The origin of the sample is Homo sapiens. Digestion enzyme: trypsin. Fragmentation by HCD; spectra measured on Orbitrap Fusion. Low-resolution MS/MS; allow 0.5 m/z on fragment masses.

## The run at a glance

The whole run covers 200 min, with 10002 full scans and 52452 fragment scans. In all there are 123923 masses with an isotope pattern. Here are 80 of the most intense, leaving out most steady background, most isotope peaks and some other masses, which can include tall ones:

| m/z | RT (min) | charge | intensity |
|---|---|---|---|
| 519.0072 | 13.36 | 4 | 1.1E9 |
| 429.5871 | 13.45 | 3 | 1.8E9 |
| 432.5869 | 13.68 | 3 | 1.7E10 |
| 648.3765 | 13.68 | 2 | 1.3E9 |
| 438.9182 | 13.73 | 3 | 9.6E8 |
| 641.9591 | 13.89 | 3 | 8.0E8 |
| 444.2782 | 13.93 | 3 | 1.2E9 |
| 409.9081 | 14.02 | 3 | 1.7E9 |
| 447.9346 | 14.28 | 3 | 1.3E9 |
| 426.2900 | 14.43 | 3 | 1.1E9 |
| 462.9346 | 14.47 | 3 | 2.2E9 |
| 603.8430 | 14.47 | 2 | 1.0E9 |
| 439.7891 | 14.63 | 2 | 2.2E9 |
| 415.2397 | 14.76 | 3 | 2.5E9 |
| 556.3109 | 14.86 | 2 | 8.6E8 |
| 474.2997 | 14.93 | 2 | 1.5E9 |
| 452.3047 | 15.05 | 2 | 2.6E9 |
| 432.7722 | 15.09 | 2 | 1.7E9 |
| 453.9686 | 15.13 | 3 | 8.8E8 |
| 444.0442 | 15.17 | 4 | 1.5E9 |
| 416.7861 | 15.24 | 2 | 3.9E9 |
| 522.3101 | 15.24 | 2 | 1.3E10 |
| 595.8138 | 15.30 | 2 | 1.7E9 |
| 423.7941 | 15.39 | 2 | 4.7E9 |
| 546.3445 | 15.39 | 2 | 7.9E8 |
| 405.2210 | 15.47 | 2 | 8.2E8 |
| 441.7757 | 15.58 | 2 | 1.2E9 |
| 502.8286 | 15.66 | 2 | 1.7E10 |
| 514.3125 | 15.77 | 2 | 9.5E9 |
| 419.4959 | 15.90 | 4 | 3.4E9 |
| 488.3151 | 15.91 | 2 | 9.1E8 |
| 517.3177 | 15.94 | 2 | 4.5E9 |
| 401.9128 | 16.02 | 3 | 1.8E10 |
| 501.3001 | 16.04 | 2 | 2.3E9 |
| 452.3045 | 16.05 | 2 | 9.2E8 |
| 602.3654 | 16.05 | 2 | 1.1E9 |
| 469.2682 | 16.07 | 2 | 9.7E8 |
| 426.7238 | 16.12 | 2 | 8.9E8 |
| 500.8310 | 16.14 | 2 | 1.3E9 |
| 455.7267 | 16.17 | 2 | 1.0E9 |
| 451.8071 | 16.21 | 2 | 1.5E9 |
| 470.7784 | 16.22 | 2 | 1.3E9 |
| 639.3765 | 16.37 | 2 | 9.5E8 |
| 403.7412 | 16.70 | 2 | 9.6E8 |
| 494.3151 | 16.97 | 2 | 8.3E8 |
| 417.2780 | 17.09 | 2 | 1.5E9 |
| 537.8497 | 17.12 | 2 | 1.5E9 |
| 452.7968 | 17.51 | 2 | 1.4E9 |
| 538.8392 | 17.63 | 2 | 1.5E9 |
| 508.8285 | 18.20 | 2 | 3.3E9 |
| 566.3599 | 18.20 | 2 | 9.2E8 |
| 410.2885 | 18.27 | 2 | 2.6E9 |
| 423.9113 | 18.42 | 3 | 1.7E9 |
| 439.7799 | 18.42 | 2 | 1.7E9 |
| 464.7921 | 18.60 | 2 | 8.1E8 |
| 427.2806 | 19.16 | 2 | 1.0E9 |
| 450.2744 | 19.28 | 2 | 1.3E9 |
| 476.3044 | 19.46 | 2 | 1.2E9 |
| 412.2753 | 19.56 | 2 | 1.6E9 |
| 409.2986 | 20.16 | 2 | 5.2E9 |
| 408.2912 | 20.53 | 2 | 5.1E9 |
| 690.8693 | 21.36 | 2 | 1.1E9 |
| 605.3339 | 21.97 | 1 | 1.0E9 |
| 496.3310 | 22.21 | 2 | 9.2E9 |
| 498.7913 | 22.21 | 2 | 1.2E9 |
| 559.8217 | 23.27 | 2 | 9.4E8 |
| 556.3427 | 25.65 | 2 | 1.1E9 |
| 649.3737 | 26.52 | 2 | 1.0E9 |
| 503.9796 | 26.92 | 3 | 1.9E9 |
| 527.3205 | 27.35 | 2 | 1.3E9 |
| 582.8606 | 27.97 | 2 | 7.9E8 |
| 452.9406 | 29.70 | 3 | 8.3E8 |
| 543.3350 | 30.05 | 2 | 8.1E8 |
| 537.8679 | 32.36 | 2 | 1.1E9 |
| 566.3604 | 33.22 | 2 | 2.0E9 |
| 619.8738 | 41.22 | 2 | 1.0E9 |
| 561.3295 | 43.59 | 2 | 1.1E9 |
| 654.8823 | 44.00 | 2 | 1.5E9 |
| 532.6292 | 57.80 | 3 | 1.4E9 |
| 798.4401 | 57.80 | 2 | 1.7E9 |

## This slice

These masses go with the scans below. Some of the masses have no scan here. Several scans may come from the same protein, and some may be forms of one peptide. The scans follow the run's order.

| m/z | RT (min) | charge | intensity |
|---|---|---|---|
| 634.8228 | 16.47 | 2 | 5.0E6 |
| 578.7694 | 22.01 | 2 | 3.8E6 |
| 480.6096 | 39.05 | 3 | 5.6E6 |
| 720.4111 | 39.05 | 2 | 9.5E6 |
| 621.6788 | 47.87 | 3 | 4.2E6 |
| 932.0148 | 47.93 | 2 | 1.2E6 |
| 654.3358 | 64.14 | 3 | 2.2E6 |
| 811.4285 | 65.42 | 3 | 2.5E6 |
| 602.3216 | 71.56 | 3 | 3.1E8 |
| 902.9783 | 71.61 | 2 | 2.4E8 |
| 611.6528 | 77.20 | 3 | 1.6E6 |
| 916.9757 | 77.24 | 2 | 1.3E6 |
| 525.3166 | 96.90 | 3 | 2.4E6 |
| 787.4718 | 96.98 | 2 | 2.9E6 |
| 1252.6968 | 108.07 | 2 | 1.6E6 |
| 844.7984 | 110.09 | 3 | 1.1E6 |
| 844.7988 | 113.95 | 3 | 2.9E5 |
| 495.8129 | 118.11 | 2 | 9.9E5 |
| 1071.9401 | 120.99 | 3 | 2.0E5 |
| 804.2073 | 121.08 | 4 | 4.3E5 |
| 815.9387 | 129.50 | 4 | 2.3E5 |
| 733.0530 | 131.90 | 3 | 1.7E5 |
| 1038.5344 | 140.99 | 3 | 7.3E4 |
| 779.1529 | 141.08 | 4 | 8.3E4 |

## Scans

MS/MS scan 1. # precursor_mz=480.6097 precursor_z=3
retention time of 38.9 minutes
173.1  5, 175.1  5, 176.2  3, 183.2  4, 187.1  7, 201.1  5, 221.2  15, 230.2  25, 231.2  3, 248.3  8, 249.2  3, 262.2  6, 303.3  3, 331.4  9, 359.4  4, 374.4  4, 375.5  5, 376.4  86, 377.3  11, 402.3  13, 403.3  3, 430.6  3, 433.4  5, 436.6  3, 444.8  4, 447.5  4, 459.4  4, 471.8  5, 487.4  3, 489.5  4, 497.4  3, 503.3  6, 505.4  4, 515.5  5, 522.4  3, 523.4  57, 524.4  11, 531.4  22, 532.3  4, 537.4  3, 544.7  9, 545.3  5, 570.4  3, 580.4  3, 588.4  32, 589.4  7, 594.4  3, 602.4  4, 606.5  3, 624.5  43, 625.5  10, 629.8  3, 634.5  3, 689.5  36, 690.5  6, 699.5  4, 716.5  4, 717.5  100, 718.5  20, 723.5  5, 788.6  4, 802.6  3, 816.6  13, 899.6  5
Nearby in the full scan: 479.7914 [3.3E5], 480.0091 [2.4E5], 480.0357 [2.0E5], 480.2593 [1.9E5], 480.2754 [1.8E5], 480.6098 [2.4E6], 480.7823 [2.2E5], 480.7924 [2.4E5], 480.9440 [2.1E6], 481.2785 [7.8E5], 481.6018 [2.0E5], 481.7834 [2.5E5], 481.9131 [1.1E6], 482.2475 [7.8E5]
Possible identities: {"[+229.1629]-TAEGEVTFK[+229.1629]": "99%"}
Protein: Endoplasmin (HSP90B1, P14625) (or a close relative)
Assignments: 303.3: a1, 331.4: b1, 374.4: a2, 376.4: y1, 377.3: y1 M+1, 402.3: b2, 403.3: b2 M+1, 505.4: y2-H2O, 523.4: y2, 524.4: y2 M+1, 531.4: b3, 532.3: b3 M+1, 570.4: b4-H2O, 588.4: b4, 589.4: b4 M+1, 606.5: y3-H2O, 624.5: y3, 625.5: y3 M+1, 717.5: b5, 718.5: b5 M+1, 723.5: y4, 816.6: b6

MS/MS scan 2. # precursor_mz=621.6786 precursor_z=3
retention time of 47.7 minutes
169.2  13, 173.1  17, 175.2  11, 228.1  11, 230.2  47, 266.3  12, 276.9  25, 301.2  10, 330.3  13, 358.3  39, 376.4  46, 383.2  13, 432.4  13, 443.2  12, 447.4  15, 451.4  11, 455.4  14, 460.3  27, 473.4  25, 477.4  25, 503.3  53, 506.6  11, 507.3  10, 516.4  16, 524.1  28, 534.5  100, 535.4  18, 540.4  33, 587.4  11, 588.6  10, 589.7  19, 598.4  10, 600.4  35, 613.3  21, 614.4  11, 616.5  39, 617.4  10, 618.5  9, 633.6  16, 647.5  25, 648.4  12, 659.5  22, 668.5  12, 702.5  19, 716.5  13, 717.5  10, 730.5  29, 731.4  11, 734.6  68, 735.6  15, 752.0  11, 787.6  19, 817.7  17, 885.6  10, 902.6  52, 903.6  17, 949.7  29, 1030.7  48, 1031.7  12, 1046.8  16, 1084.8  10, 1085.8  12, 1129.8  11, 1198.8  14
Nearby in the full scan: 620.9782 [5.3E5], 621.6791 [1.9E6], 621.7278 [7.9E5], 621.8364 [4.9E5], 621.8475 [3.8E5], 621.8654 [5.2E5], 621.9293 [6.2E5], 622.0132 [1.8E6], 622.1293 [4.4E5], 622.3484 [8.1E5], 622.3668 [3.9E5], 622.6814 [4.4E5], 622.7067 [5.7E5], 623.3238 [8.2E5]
Possible identities: {"[+229.1629]-SGELNGDQVSLGTK[+229.1629]": "99%"}
Protein: Protein CUSTOS (CUSTOS, Q96C57)
Assignments: 376.4: y1, 477.4: y2, 503.3: b3, 534.5: y3, 535.4: y3 M+1, 598.4: b4-H2O, 616.5: b4, 617.4: b4 M+1, 647.5: y4, 648.4: y4 M+1, 702.5: a5, 716.5: y5-H2O, 730.5: b5, 731.4: b5 M+1, 734.6: y5, 735.6: y5 M+1, 787.6: b6, 902.6: b7, 903.6: b7 M+1, 1030.7: b8, 1031.7: b8 M+1, 1129.8: b9

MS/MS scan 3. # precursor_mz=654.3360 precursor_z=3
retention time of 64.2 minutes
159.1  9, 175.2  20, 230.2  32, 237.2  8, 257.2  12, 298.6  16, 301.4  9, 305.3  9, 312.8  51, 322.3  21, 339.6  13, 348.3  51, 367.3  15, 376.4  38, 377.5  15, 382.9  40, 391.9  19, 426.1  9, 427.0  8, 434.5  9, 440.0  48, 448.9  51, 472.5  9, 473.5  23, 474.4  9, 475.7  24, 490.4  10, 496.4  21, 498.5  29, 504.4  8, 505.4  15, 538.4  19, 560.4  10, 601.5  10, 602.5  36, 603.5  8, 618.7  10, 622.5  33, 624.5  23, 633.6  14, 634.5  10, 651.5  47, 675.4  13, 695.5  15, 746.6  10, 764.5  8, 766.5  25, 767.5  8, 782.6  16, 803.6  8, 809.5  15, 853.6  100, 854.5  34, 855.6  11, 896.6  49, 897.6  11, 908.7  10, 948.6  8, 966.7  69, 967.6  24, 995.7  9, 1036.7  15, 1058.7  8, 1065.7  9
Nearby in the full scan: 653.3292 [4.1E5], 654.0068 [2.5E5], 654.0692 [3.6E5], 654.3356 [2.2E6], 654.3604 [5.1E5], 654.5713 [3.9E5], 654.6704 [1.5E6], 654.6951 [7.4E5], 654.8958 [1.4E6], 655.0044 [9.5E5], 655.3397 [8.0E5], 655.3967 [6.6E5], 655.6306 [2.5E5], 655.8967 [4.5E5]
Possible identities: {"[+229.1629]-HEQASNVLSDISEFR": "99%"}
Protein: THO complex subunit 2 (THOC2, Q8NI27)
Assignments: 175.2: y1, 305.3: y2-NH3, 312.8: b3²⁺, 322.3: y2, 348.3: b4²⁺, 367.3: b1, 391.9: b5²⁺, 448.9: b6²⁺, 496.4: b2, 498.5: b7²⁺, 538.4: y4, 624.5: b3, 651.5: y5, 695.5: b4, 764.5: b5-H2O, 766.5: y6, 767.5: y6 M+1, 782.6: b5, 853.6: y7, 854.5: y7 M+1, 896.6: b6, 897.6: b6 M+1, 948.6: y8-H2O, 966.7: y8, 967.6: y8 M+1, 995.7: b7, 1065.7: y9

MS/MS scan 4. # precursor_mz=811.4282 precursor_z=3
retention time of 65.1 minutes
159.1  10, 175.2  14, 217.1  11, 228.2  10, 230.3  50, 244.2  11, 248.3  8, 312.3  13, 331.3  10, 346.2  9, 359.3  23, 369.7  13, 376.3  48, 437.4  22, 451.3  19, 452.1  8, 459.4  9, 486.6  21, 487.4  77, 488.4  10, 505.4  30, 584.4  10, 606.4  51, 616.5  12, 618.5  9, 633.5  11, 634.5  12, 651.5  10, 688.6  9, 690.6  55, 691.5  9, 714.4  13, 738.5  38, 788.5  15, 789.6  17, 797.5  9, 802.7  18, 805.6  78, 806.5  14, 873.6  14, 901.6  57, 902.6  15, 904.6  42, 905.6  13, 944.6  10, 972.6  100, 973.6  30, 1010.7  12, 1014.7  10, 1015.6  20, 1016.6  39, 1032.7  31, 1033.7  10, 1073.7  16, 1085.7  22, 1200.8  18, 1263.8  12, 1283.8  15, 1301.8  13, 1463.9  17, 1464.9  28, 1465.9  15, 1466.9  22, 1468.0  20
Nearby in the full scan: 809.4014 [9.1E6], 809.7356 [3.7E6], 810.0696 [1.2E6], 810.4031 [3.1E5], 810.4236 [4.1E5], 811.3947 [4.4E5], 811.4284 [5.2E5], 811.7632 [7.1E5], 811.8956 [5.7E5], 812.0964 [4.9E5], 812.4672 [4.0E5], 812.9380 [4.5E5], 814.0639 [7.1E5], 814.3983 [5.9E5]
Possible identities: {"[+229.1629]-EQPPGYAIDTVQVN[+0.9840]GQEK[+229.1629]": "90%", "[+229.1629]-EQPPGYAIDTVQVNGQ[+0.9840]EK[+229.1629]": "5%"}
Localization is not certain.
Protein: Mitochondrial Rho GTPase 2 (RHOT2, Q8IXI1)
Assignments, assuming the first: 331.3: a1, 359.3: b1, 376.3: y1, 459.4: a2, 487.4: b2, 505.4: y2, 584.4: b3, 616.5: y3-NH3, 633.5: y3, 651.5: b10²⁺, 690.6: y4, 691.5: y4 M+1, 738.5: b5, 788.5: y5-NH3, 805.6: y5, 806.5: y5 M+1, 873.6: a6, 901.6: b6, 902.6: b6 M+1, 904.6: y6, 905.6: y6 M+1, 944.6: a7, 972.6: b7, 1014.7: y7-H2O, 1015.6: y7-NH3, 1032.7: y7, 1033.7: y7 M+1, 1085.7: b8, 1200.8: b9, 1301.8: b10

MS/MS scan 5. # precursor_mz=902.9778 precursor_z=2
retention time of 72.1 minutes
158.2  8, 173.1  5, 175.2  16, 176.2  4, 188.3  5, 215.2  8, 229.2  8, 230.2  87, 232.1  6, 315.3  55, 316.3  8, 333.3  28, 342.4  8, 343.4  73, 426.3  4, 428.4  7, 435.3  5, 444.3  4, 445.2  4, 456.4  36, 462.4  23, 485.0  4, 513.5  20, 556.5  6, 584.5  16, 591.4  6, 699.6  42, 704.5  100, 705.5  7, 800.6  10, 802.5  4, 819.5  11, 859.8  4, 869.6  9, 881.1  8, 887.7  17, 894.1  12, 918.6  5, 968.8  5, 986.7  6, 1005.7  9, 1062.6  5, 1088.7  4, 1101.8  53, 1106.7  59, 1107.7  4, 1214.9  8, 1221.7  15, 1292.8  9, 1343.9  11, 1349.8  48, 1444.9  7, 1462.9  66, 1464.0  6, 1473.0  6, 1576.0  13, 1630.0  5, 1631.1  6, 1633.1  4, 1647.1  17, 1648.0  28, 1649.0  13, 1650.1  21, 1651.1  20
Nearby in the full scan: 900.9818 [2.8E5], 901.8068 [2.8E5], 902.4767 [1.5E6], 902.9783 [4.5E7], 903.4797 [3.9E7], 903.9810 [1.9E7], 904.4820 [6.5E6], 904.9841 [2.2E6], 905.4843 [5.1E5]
Possible identities: {"[+229.1629]-ILGADTSVDLEETGR": "99%"}
Protein: ATP synthase F(1) complex subunit alpha, mitochondrial (ATP5F1A, P25705)
Assignments: 158.2: y1-NH3, 175.2: y1, 215.2: y2-NH3, 232.1: y2, 315.3: a1, 333.3: y3, 343.4: b1, 428.4: a2, 444.3: y4-H2O, 456.4: b2, 462.4: y4, 513.5: b3, 556.5: a4, 584.5: b4, 591.4: y5, 699.6: b5, 704.5: y6, 705.5: y6 M+1, 800.6: b6, 802.5: y7-NH3, 819.5: y7, 859.8: a7, 869.6: b7-H2O, 887.7: b7, 894.1: precursor-H2O²⁺, 918.6: y8, 968.8: b8-H2O, 986.7: b8, 1005.7: y9, 1088.7: y10-H2O, 1101.8: b9, 1106.7: y10, 1107.7: y10 M+1, 1214.9: b10, 1221.7: y11, 1292.8: y12, 1343.9: b11, 1349.8: y13, 1462.9: y14, 1464.0: y14 M+1, 1473.0: b12, 1631.1: b14

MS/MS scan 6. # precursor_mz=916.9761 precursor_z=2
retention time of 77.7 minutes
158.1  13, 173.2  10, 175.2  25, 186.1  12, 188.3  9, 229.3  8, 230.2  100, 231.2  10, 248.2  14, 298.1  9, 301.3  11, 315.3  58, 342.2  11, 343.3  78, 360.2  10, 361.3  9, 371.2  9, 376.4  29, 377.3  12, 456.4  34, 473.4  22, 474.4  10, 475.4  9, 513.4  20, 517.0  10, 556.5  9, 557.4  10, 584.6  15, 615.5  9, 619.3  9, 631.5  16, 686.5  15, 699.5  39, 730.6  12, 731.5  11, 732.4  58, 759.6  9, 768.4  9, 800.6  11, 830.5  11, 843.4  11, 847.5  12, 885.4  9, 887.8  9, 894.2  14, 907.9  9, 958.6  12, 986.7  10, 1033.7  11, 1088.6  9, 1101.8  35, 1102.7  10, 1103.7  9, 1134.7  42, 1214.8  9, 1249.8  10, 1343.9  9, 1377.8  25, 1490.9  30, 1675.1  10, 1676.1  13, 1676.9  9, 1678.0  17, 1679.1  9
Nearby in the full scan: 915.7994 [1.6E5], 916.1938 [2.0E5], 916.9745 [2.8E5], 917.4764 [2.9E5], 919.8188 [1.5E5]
Compared with scan 5, this peptide measures about 28.00 Da heavier. Shared peaks include that scan's b4, b5, b6, b8, b9, b10, b11 and y1. Shifted by that mass: scan 5's y3 to 361.3, y5 to 619.3, y6 to 732.4, y7 to 847.5, y9 to 1033.7.
Possible identities: {"[+229.1629]-ILGADTSVDLEET[+27.9949]GR": "85%"}
Protein: ATP synthase F(1) complex subunit alpha, mitochondrial (ATP5F1A, P25705)
Assignments: 158.1: y1-NH3, 175.2: y1, 315.3: a1, 343.3: b1, 361.3: y3, 456.4: b2, 513.4: b3, 556.5: a4, 584.6: b4, 619.3: y5, 699.5: b5, 732.4: y6, 800.6: b6, 830.5: y7-NH3, 847.5: y7, 907.9: precursor-H2O²⁺, 986.7: b8, 1033.7: y9, 1101.8: b9, 1102.7: b9 M+1, 1134.7: y10, 1214.8: b10, 1249.8: y11, 1343.9: b11, 1377.8: y13, 1490.9: y14

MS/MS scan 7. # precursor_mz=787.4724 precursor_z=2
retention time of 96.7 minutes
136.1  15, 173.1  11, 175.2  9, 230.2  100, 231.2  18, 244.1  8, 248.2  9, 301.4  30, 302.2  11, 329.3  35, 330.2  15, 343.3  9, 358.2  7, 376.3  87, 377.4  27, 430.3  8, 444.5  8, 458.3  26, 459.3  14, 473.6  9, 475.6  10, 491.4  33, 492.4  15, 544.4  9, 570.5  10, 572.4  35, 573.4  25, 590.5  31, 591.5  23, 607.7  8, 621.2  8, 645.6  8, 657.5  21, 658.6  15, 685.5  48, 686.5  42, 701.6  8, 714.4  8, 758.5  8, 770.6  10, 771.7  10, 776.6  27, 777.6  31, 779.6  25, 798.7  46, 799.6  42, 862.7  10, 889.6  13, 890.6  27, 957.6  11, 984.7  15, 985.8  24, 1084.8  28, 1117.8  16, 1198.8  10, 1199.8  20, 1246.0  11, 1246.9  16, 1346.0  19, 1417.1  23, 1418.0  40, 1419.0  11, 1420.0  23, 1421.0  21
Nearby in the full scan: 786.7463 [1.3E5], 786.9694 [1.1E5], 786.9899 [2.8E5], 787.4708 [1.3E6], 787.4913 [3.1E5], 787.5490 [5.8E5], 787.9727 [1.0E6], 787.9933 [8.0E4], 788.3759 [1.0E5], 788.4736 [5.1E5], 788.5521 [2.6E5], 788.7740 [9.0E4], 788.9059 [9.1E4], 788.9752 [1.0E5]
Possible identities: {"[+229.1629]-VENLLWVDK[+229.1629]": "99%"}
Protein: Replication factor C subunit 1 (RFC1, P35251)
Assignments: 301.4: a1, 329.3: b1, 376.3: y1, 377.4: y1 M+1, 430.3: a2, 458.3: b2, 491.4: y2, 544.4: a3, 572.4: b3, 590.5: y3, 657.5: a4, 685.5: b4, 758.5: y4-H2O, 770.6: a5, 776.6: y4, 798.7: b5, 889.6: y5, 984.7: b6, 1198.8: b8

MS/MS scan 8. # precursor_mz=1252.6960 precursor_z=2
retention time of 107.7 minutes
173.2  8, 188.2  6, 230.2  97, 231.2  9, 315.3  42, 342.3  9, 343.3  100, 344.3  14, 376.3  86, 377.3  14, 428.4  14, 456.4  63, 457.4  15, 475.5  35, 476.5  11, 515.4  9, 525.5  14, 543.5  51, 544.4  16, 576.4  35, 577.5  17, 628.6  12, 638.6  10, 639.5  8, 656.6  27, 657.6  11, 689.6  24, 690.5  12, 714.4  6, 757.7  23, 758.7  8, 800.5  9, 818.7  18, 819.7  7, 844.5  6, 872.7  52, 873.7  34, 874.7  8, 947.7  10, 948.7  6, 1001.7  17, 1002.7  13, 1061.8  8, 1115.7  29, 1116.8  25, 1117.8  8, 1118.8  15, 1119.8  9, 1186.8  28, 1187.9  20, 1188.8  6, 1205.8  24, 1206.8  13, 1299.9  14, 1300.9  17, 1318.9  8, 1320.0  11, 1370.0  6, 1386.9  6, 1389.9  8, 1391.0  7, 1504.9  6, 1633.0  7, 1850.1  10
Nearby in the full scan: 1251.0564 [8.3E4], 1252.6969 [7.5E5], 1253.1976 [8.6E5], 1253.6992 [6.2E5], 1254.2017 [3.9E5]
Possible identities: {"[+229.1629]-LISLTDENALSGNEELTVK[+229.1629]": "99%"}
Protein: Endoplasmin (HSP90B1, P14625)
Assignments: 315.3: a1, 343.3: b1, 376.3: y1, 377.3: y1 M+1, 428.4: a2, 456.4: b2, 457.4: b2 M+1, 475.5: y2, 476.5: y2 M+1, 515.4: a3, 525.5: b3-H2O, 543.5: b3, 544.4: b3 M+1, 576.4: y3, 577.5: y3 M+1, 628.6: a4, 638.6: b4-H2O, 656.6: b4, 657.6: b4 M+1, 689.6: y4, 690.5: y4 M+1, 757.7: b5, 758.7: b5 M+1, 800.5: y5-H2O, 818.7: y5, 819.7: y5 M+1, 872.7: b6, 873.7: b6 M+1, 947.7: y6, 948.7: y6 M+1, 1001.7: b7, 1002.7: b7 M+1, 1061.8: y7, 1115.7: b8, 1116.8: b8 M+1, 1118.8: y8, 1119.8: y8 M+1, 1186.8: b9, 1187.9: b9 M+1, 1205.8: y9, 1206.8: y9 M+1, 1299.9: b10, 1300.9: y10-H2O, 1318.9: y10, 1370.0: b11-NH3, 1386.9: b11, 1389.9: y11, 1391.0: y11 M+1, 1633.0: y13

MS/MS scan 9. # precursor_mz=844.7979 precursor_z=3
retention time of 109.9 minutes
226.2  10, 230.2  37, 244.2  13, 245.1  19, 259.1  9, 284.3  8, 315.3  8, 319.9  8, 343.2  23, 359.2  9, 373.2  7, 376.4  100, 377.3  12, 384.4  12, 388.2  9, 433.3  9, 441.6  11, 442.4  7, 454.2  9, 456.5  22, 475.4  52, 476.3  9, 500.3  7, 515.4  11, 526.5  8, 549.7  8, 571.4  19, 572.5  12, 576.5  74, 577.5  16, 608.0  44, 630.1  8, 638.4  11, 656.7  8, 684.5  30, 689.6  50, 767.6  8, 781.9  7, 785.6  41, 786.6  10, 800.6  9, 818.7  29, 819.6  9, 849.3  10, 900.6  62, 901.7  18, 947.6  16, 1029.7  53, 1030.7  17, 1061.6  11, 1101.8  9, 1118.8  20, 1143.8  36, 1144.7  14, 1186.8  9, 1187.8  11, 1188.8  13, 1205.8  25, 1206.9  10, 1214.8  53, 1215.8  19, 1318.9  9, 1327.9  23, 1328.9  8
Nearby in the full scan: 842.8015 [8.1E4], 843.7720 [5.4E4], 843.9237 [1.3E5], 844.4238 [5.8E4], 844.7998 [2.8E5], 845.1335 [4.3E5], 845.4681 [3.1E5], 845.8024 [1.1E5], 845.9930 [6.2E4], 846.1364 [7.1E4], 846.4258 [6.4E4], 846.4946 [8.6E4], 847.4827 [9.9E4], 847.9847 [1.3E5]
Against scan 8, this peptide measures about 27.99 Da heavier. The peaks in common include that scan's y3, y4, y5, y6, y7, y8, y9 and y10. Moved by the same mass: that scan's b3 to 571.4, b4 to 684.5, b5 to 785.6, b6 to 900.6, b8 to 1143.8.
Possible identities: {"[+229.1629]-LIS[+27.9949]LTDENALSGNEELTVK[+229.1629]": "85%"}
Protein: Endoplasmin (HSP90B1, P14625)
Assignments: 315.3: a1, 376.4: y1, 377.3: y1 M+1, 456.5: b2, 475.4: y2, 476.3: y2 M+1, 515.4: b7²⁺, 571.4: b3, 576.5: y3, 577.5: y3 M+1, 608.0: b9²⁺, 684.5: b4, 689.6: y4, 767.6: b5-H2O, 785.6: b5, 786.6: b5 M+1, 800.6: y5-H2O, 818.7: y5, 819.6: y5 M+1, 900.6: b6, 901.7: b6 M+1, 947.6: y6, 1029.7: b17²⁺ or b7, 1061.6: y7, 1101.8: y8-NH3, 1118.8: y8, 1143.8: b8, 1144.7: b8 M+1, 1188.8: y9-NH3, 1205.8: y9, 1206.9: y9 M+1, 1214.8: b9, 1215.8: b9 M+1, 1318.9: y10, 1327.9: b10, 1328.9: b10 M+1

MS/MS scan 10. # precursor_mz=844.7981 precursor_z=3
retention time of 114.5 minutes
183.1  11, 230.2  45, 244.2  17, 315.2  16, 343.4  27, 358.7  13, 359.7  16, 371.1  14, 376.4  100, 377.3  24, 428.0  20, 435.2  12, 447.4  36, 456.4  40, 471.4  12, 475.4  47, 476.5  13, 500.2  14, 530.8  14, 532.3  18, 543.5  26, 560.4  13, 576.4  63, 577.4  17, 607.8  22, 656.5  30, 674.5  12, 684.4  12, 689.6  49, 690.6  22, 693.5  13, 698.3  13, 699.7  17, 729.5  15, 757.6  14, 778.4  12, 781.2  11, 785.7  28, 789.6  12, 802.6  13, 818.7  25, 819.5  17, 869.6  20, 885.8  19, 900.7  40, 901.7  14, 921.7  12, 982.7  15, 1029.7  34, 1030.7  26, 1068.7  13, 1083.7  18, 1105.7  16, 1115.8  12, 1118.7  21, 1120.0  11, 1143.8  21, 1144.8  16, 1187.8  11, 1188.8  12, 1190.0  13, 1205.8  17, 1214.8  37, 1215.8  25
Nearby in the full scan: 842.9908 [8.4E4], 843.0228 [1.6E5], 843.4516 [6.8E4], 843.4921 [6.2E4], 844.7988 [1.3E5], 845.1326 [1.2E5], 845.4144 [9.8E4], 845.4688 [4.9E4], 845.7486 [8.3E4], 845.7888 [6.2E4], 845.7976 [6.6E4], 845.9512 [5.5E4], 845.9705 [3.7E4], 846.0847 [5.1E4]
The same precursor as scan 9, but 5 min later. A modification may sit on another residue here, which would move the fragments between the two sites. The peaks in common include scan 9's b9²⁺, y1, y2, y3, y4, y5, y8 and y9.
Possible identities: {"[+229.1629]-LISLT[+27.9949]DENALSGNEELTVK[+229.1629]": "65%", "[+229.1629]-LIS[+27.9949]LTDENALSGNEELTVK[+229.1629]": "20%"}
Localization is not certain.
Protein: Endoplasmin (HSP90B1, P14625)
Assignments, assuming the first: 343.4: b1, 376.4: y1, 377.3: y1 M+1, 456.4: b2, 475.4: y2, 476.5: y2 M+1, 543.5: b3, 576.4: y3, 577.4: y3 M+1, 607.8: b9²⁺, 656.5: b4, 689.6: y4, 690.6: y4 M+1, 785.7: b5, 818.7: y5, 900.7: b6, 901.7: b6 M+1, 1029.7: b7 or b17²⁺, 1118.7: y8, 1143.8: b8, 1144.8: b8 M+1, 1205.8: y9, 1214.8: b9, 1215.8: b9 M+1

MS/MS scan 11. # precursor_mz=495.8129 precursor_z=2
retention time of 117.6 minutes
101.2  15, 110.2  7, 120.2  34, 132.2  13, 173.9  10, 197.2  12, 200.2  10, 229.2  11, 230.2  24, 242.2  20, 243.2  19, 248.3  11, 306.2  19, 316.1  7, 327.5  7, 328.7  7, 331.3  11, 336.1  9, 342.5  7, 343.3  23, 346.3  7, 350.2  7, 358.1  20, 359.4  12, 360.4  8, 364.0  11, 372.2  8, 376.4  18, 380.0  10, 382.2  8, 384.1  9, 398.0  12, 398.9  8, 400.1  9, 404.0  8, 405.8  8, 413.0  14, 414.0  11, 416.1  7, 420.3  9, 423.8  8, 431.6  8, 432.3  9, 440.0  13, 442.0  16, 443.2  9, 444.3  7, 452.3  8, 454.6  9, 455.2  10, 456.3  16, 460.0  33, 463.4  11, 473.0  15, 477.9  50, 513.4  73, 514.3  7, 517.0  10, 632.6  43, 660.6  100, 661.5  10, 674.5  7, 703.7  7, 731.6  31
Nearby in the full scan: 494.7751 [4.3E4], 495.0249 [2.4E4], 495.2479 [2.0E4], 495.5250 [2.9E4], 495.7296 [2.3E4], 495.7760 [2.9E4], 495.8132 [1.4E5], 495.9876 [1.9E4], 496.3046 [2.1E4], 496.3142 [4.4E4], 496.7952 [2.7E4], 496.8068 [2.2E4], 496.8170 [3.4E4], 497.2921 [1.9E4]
Possible identities: {"[+229.1629]-LIGFAQL": "98%"}
Protein: Serine/threonine-protein kinase OSR1 (OXSR1, O95747) (or a close relative)
Assignments: 120.2: immonium F, 132.2: y1, 242.2: y2-H2O, 331.3: y3, 343.3: b1, 456.3: b2, 513.4: b3, 514.3: b3 M+1, 660.6: b4, 661.5: b4 M+1, 731.6: b5

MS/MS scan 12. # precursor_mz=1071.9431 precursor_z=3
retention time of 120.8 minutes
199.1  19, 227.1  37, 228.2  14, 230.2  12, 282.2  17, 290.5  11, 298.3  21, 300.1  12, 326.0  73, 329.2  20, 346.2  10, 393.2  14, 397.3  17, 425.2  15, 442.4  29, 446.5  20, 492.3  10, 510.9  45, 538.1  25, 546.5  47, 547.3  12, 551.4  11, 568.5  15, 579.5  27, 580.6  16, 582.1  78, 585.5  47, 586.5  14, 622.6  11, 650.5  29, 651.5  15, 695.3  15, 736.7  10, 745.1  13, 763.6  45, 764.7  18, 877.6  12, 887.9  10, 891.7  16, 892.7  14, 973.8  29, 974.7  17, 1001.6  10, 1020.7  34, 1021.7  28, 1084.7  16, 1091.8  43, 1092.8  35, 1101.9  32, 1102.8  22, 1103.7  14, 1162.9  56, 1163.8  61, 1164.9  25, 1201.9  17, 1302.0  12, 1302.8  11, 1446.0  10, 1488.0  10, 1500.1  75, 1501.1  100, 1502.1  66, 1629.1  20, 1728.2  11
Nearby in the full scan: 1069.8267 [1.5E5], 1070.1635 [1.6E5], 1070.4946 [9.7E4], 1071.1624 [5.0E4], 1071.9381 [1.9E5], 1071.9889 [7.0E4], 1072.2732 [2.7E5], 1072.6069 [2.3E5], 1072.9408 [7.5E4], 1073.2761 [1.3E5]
Possible identities: {"[+229.1629]-VLHALQEAAPEVVQPTTVQSSTIPSLLR": "99%"}
Protein: Probable ATP-dependent RNA helicase DDX28 (DDX28, Q9NUL7)
Assignments: 290.5: b3²⁺, 326.0: b4²⁺, 442.4: b2, 446.5: b6²⁺, 510.9: b7²⁺, 546.5: b8²⁺, 551.4: y10²⁺ or a3, 568.5: y5-NH3, 579.5: b3, 582.1: b9²⁺, 585.5: y5, 586.5: y5 M+1, 622.6: a4, 650.5: b4, 651.5: b4 M+1, 695.3: b11²⁺, 763.6: b5, 764.7: b5 M+1, 891.7: b6, 973.8: y9, 974.7: y9 M+1, 1020.7: b7, 1084.7: y10-NH3, 1091.8: b8, 1092.8: b8 M+1, 1101.9: y10, 1102.8: y10 M+1, 1488.0: b12, 1500.1: y14

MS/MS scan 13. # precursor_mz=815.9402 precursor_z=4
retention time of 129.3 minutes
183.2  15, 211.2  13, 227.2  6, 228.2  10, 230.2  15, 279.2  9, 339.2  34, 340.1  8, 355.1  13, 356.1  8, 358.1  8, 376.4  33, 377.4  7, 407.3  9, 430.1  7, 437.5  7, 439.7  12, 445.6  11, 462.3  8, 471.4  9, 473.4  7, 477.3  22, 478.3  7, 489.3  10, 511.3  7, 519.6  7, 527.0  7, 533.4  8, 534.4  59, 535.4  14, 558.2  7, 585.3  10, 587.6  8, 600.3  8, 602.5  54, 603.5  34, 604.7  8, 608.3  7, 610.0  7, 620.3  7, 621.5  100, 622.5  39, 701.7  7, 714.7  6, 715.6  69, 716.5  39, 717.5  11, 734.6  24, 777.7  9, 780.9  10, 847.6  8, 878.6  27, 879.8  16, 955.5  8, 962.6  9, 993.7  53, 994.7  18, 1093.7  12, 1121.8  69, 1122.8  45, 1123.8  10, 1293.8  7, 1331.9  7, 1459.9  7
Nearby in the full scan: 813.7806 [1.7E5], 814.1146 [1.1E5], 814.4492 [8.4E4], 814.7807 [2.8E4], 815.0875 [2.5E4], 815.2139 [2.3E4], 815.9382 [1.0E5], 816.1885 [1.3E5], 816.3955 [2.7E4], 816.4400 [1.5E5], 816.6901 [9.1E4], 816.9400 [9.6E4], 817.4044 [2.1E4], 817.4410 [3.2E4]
Possible identities: {"[+229.1629]-SATLLYDQPLQVFTGSSSSSDLISGTK[+229.1629]": "99%"}
Protein: Erbin (ERBIN, Q96RT1)
Assignments: 376.4: y1, 377.4: y1 M+1, 471.4: b3-H2O, 477.3: y2, 478.3: y2 M+1, 489.3: b3, 534.4: y3, 535.4: y3 M+1, 602.5: b4, 610.0: b9²⁺, 621.5: y4, 622.5: y4 M+1, 715.6: b5, 716.5: b5 M+1, 734.6: y5, 847.6: y6, 878.6: b6, 879.8: b6 M+1, 962.6: y7, 993.7: b7, 994.7: b7 M+1, 1093.7: a8, 1121.8: b8, 1122.8: b8 M+1, 1293.8: y11-NH3, 1331.9: b10, 1459.9: b11

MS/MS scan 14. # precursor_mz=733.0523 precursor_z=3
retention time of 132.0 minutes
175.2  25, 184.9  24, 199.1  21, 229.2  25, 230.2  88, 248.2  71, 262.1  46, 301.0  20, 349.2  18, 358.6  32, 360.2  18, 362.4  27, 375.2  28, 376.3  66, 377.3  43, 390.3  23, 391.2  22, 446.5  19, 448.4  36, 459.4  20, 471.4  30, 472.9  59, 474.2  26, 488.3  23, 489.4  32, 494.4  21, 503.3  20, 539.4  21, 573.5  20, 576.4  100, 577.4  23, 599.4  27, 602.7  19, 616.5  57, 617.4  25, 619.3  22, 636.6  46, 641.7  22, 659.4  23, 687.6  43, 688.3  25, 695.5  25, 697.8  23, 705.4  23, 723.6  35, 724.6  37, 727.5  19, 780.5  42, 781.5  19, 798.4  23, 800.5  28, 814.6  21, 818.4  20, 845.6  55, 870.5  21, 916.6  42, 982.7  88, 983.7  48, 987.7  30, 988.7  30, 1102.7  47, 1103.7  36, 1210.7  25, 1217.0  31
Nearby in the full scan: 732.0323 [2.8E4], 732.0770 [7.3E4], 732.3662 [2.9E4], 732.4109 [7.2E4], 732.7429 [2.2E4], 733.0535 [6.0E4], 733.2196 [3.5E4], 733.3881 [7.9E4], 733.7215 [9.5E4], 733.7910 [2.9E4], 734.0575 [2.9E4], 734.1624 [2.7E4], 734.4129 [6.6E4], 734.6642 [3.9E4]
Possible identities: {"[+229.1629]-FAQFGSDLDAATQQLLSR": "99%"}
Protein: ATP synthase F(1) complex subunit alpha, mitochondrial (ATP5F1A, P25705)
Assignments: 175.2: y1, 262.1: y2, 362.4: b4²⁺, 375.2: y3, 448.4: b2, 471.4: y4-NH3, 488.3: y4, 494.4: y9²⁺, 576.4: b3, 577.4: b3 M+1, 599.4: y5-NH3 or y11-H2O²⁺, 616.5: y5, 617.4: y5 M+1, 641.7: b10²⁺, 695.5: a4, 723.6: b4, 780.5: b5, 781.5: b5 M+1, 845.6: y7, 916.6: y8, 982.7: b7, 983.7: b7 M+1, 987.7: y9, 1102.7: y10, 1103.7: y10 M+1, 1210.7: b9

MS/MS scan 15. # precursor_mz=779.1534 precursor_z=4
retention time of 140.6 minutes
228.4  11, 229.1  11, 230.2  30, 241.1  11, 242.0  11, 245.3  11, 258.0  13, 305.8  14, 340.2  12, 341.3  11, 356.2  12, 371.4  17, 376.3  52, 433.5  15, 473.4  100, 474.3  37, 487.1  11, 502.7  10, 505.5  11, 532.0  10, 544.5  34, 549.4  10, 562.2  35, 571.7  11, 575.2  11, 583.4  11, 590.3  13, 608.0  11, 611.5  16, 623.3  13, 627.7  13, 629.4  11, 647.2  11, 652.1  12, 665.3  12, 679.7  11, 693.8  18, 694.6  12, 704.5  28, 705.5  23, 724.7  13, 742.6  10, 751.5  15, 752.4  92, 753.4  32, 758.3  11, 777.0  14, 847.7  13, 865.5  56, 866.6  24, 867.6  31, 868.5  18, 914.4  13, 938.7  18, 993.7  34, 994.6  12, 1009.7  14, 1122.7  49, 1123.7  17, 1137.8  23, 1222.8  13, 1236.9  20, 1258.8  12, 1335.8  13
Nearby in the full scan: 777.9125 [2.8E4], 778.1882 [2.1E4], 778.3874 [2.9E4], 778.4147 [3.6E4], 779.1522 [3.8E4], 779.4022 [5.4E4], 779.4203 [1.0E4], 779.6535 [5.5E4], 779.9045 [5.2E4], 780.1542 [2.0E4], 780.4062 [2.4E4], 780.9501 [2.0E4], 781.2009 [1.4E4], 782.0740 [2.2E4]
Possible identities: {"[+229.1629]-DDYELQEVIGSGATAVVQAAYC[+57.0215]APK[+229.1629]": "99%"}
Protein: Serine/threonine-protein kinase OSR1 (OXSR1, O95747)
Assignments: 376.3: y1, 473.4: y2, 474.3: y2 M+1, 505.5: y7²⁺, 544.5: y3, 562.2: b7²⁺, 623.3: b3, 704.5: y4, 752.4: b4, 753.4: b4 M+1, 865.5: b5, 866.6: b5 M+1, 867.6: y5, 868.5: y5 M+1, 938.7: y6, 993.7: b6, 994.6: b6 M+1, 1009.7: y7, 1122.7: b7, 1123.7: b7 M+1, 1137.8: y8, 1236.9: y9, 1335.8: y10

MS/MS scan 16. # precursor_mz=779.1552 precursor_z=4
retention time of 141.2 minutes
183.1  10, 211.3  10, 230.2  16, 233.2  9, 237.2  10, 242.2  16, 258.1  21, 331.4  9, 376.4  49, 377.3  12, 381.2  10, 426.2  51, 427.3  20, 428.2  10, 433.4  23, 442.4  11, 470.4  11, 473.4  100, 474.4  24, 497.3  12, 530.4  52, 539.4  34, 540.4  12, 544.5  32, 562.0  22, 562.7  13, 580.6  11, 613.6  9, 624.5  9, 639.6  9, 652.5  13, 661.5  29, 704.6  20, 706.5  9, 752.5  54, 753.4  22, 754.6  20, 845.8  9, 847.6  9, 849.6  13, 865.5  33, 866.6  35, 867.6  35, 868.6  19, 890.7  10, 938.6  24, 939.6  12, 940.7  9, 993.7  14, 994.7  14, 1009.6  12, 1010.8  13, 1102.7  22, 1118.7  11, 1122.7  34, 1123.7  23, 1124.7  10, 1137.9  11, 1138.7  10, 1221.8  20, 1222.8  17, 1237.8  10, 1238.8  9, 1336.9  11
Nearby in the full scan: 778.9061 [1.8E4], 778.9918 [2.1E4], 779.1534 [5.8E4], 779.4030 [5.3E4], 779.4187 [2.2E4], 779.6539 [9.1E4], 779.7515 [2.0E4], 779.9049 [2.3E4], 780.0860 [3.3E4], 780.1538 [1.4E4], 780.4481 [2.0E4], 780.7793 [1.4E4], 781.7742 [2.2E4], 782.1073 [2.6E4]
Same precursor as scan 15. Recurring here: scan 15's b7, y1, y2, y3, y4, y5, y6 and y7.
Possible identities: {"[+229.1629]-DDYELQEVIGSGATAVVQAAYC[+57.0215]APK[+229.1629]": "99%"}
Protein: Serine/threonine-protein kinase OSR1 (OXSR1, O95747)
Assignments: 237.2: y2²⁺, 376.4: y1, 377.3: y1 M+1, 442.4: b2-H2O, 473.4: y2, 474.4: y2 M+1, 544.5: y3, 704.6: y4, 752.5: b4, 753.4: b4 M+1, 845.8: b14-H2O²⁺, 847.6: b5-H2O, 849.6: y5-H2O, 865.5: b5, 867.6: y5, 868.6: y5 M+1, 890.7: y16²⁺, 938.6: y6, 993.7: b6, 1009.6: y7, 1122.7: b7, 1123.7: b7 M+1, 1221.8: b8, 1222.8: b8 M+1

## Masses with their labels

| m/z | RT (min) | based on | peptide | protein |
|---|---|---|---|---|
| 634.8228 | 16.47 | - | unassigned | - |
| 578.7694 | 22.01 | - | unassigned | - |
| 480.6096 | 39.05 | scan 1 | [+229.1629]-TAEGEVTFK[+229.1629] | HSP90B1 (or a close relative) |
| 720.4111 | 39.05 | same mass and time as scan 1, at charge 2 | [+229.1629]-TAEGEVTFK[+229.1629] | HSP90B1 (or a close relative) |
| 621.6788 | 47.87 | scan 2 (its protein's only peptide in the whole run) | [+229.1629]-SGELNGDQVSLGTK[+229.1629] | CUSTOS (rests on one peptide) |
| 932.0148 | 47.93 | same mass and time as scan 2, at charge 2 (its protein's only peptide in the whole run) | [+229.1629]-SGELNGDQVSLGTK[+229.1629] | CUSTOS (rests on one peptide) |
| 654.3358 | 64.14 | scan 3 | [+229.1629]-HEQASNVLSDISEFR | THOC2 |
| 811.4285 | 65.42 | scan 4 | [+229.1629]-EQPPGYAIDTVQVN[+0.9840]GQEK[+229.1629] (site uncertain) | RHOT2 |
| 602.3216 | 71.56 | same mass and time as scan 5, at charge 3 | [+229.1629]-ILGADTSVDLEETGR | ATP5F1A |
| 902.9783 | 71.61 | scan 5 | [+229.1629]-ILGADTSVDLEETGR | ATP5F1A |
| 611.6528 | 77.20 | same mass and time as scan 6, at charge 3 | [+229.1629]-ILGADTSVDLEET[+27.9949]GR | ATP5F1A |
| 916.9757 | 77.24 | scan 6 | [+229.1629]-ILGADTSVDLEET[+27.9949]GR | ATP5F1A |
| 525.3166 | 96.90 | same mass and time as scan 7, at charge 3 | [+229.1629]-VENLLWVDK[+229.1629] | RFC1 |
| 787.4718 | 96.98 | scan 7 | [+229.1629]-VENLLWVDK[+229.1629] | RFC1 |
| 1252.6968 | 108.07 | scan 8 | [+229.1629]-LISLTDENALSGNEELTVK[+229.1629] | HSP90B1 |
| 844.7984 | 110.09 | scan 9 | [+229.1629]-LIS[+27.9949]LTDENALSGNEELTVK[+229.1629] | HSP90B1 |
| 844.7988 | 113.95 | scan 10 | [+229.1629]-LISLT[+27.9949]DENALSGNEELTVK[+229.1629] (site uncertain) | HSP90B1 |
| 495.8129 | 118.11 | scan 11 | [+229.1629]-LIGFAQL | OXSR1 (or a close relative) |
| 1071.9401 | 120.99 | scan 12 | [+229.1629]-VLHALQEAAPEVVQPTTVQSSTIPSLLR | DDX28 |
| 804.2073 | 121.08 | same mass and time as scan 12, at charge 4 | [+229.1629]-VLHALQEAAPEVVQPTTVQSSTIPSLLR | DDX28 |
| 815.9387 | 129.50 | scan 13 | [+229.1629]-SATLLYDQPLQVFTGSSSSSDLISGTK[+229.1629] | ERBIN |
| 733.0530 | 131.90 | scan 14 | [+229.1629]-FAQFGSDLDAATQQLLSR | ATP5F1A |
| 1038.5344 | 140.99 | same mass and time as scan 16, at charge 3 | [+229.1629]-DDYELQEVIGSGATAVVQAAYC[+57.0215]APK[+229.1629] | OXSR1 |
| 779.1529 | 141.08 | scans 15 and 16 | [+229.1629]-DDYELQEVIGSGATAVVQAAYC[+57.0215]APK[+229.1629] | OXSR1 |

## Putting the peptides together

- Scans 1, 8, 9 and 10: 2 peptides of Endoplasmin (HSP90B1, P14625). These scans cover residues 117-135 and 376-384 of its 803 residues. 1 of the peptides could also come from a close relative.
- Scans 5, 6 and 14: 2 peptides of ATP synthase F(1) complex subunit alpha, mitochondrial (ATP5F1A, P25705). These scans cover residues 59-73 and 446-463 of its 553 residues.
- Scans 11, 15 and 16: 2 peptides of Serine/threonine-protein kinase OSR1 (OXSR1, O95747). These scans cover residues 15-39 and 518-524 of its 527 residues. 1 of the peptides could also come from a close relative.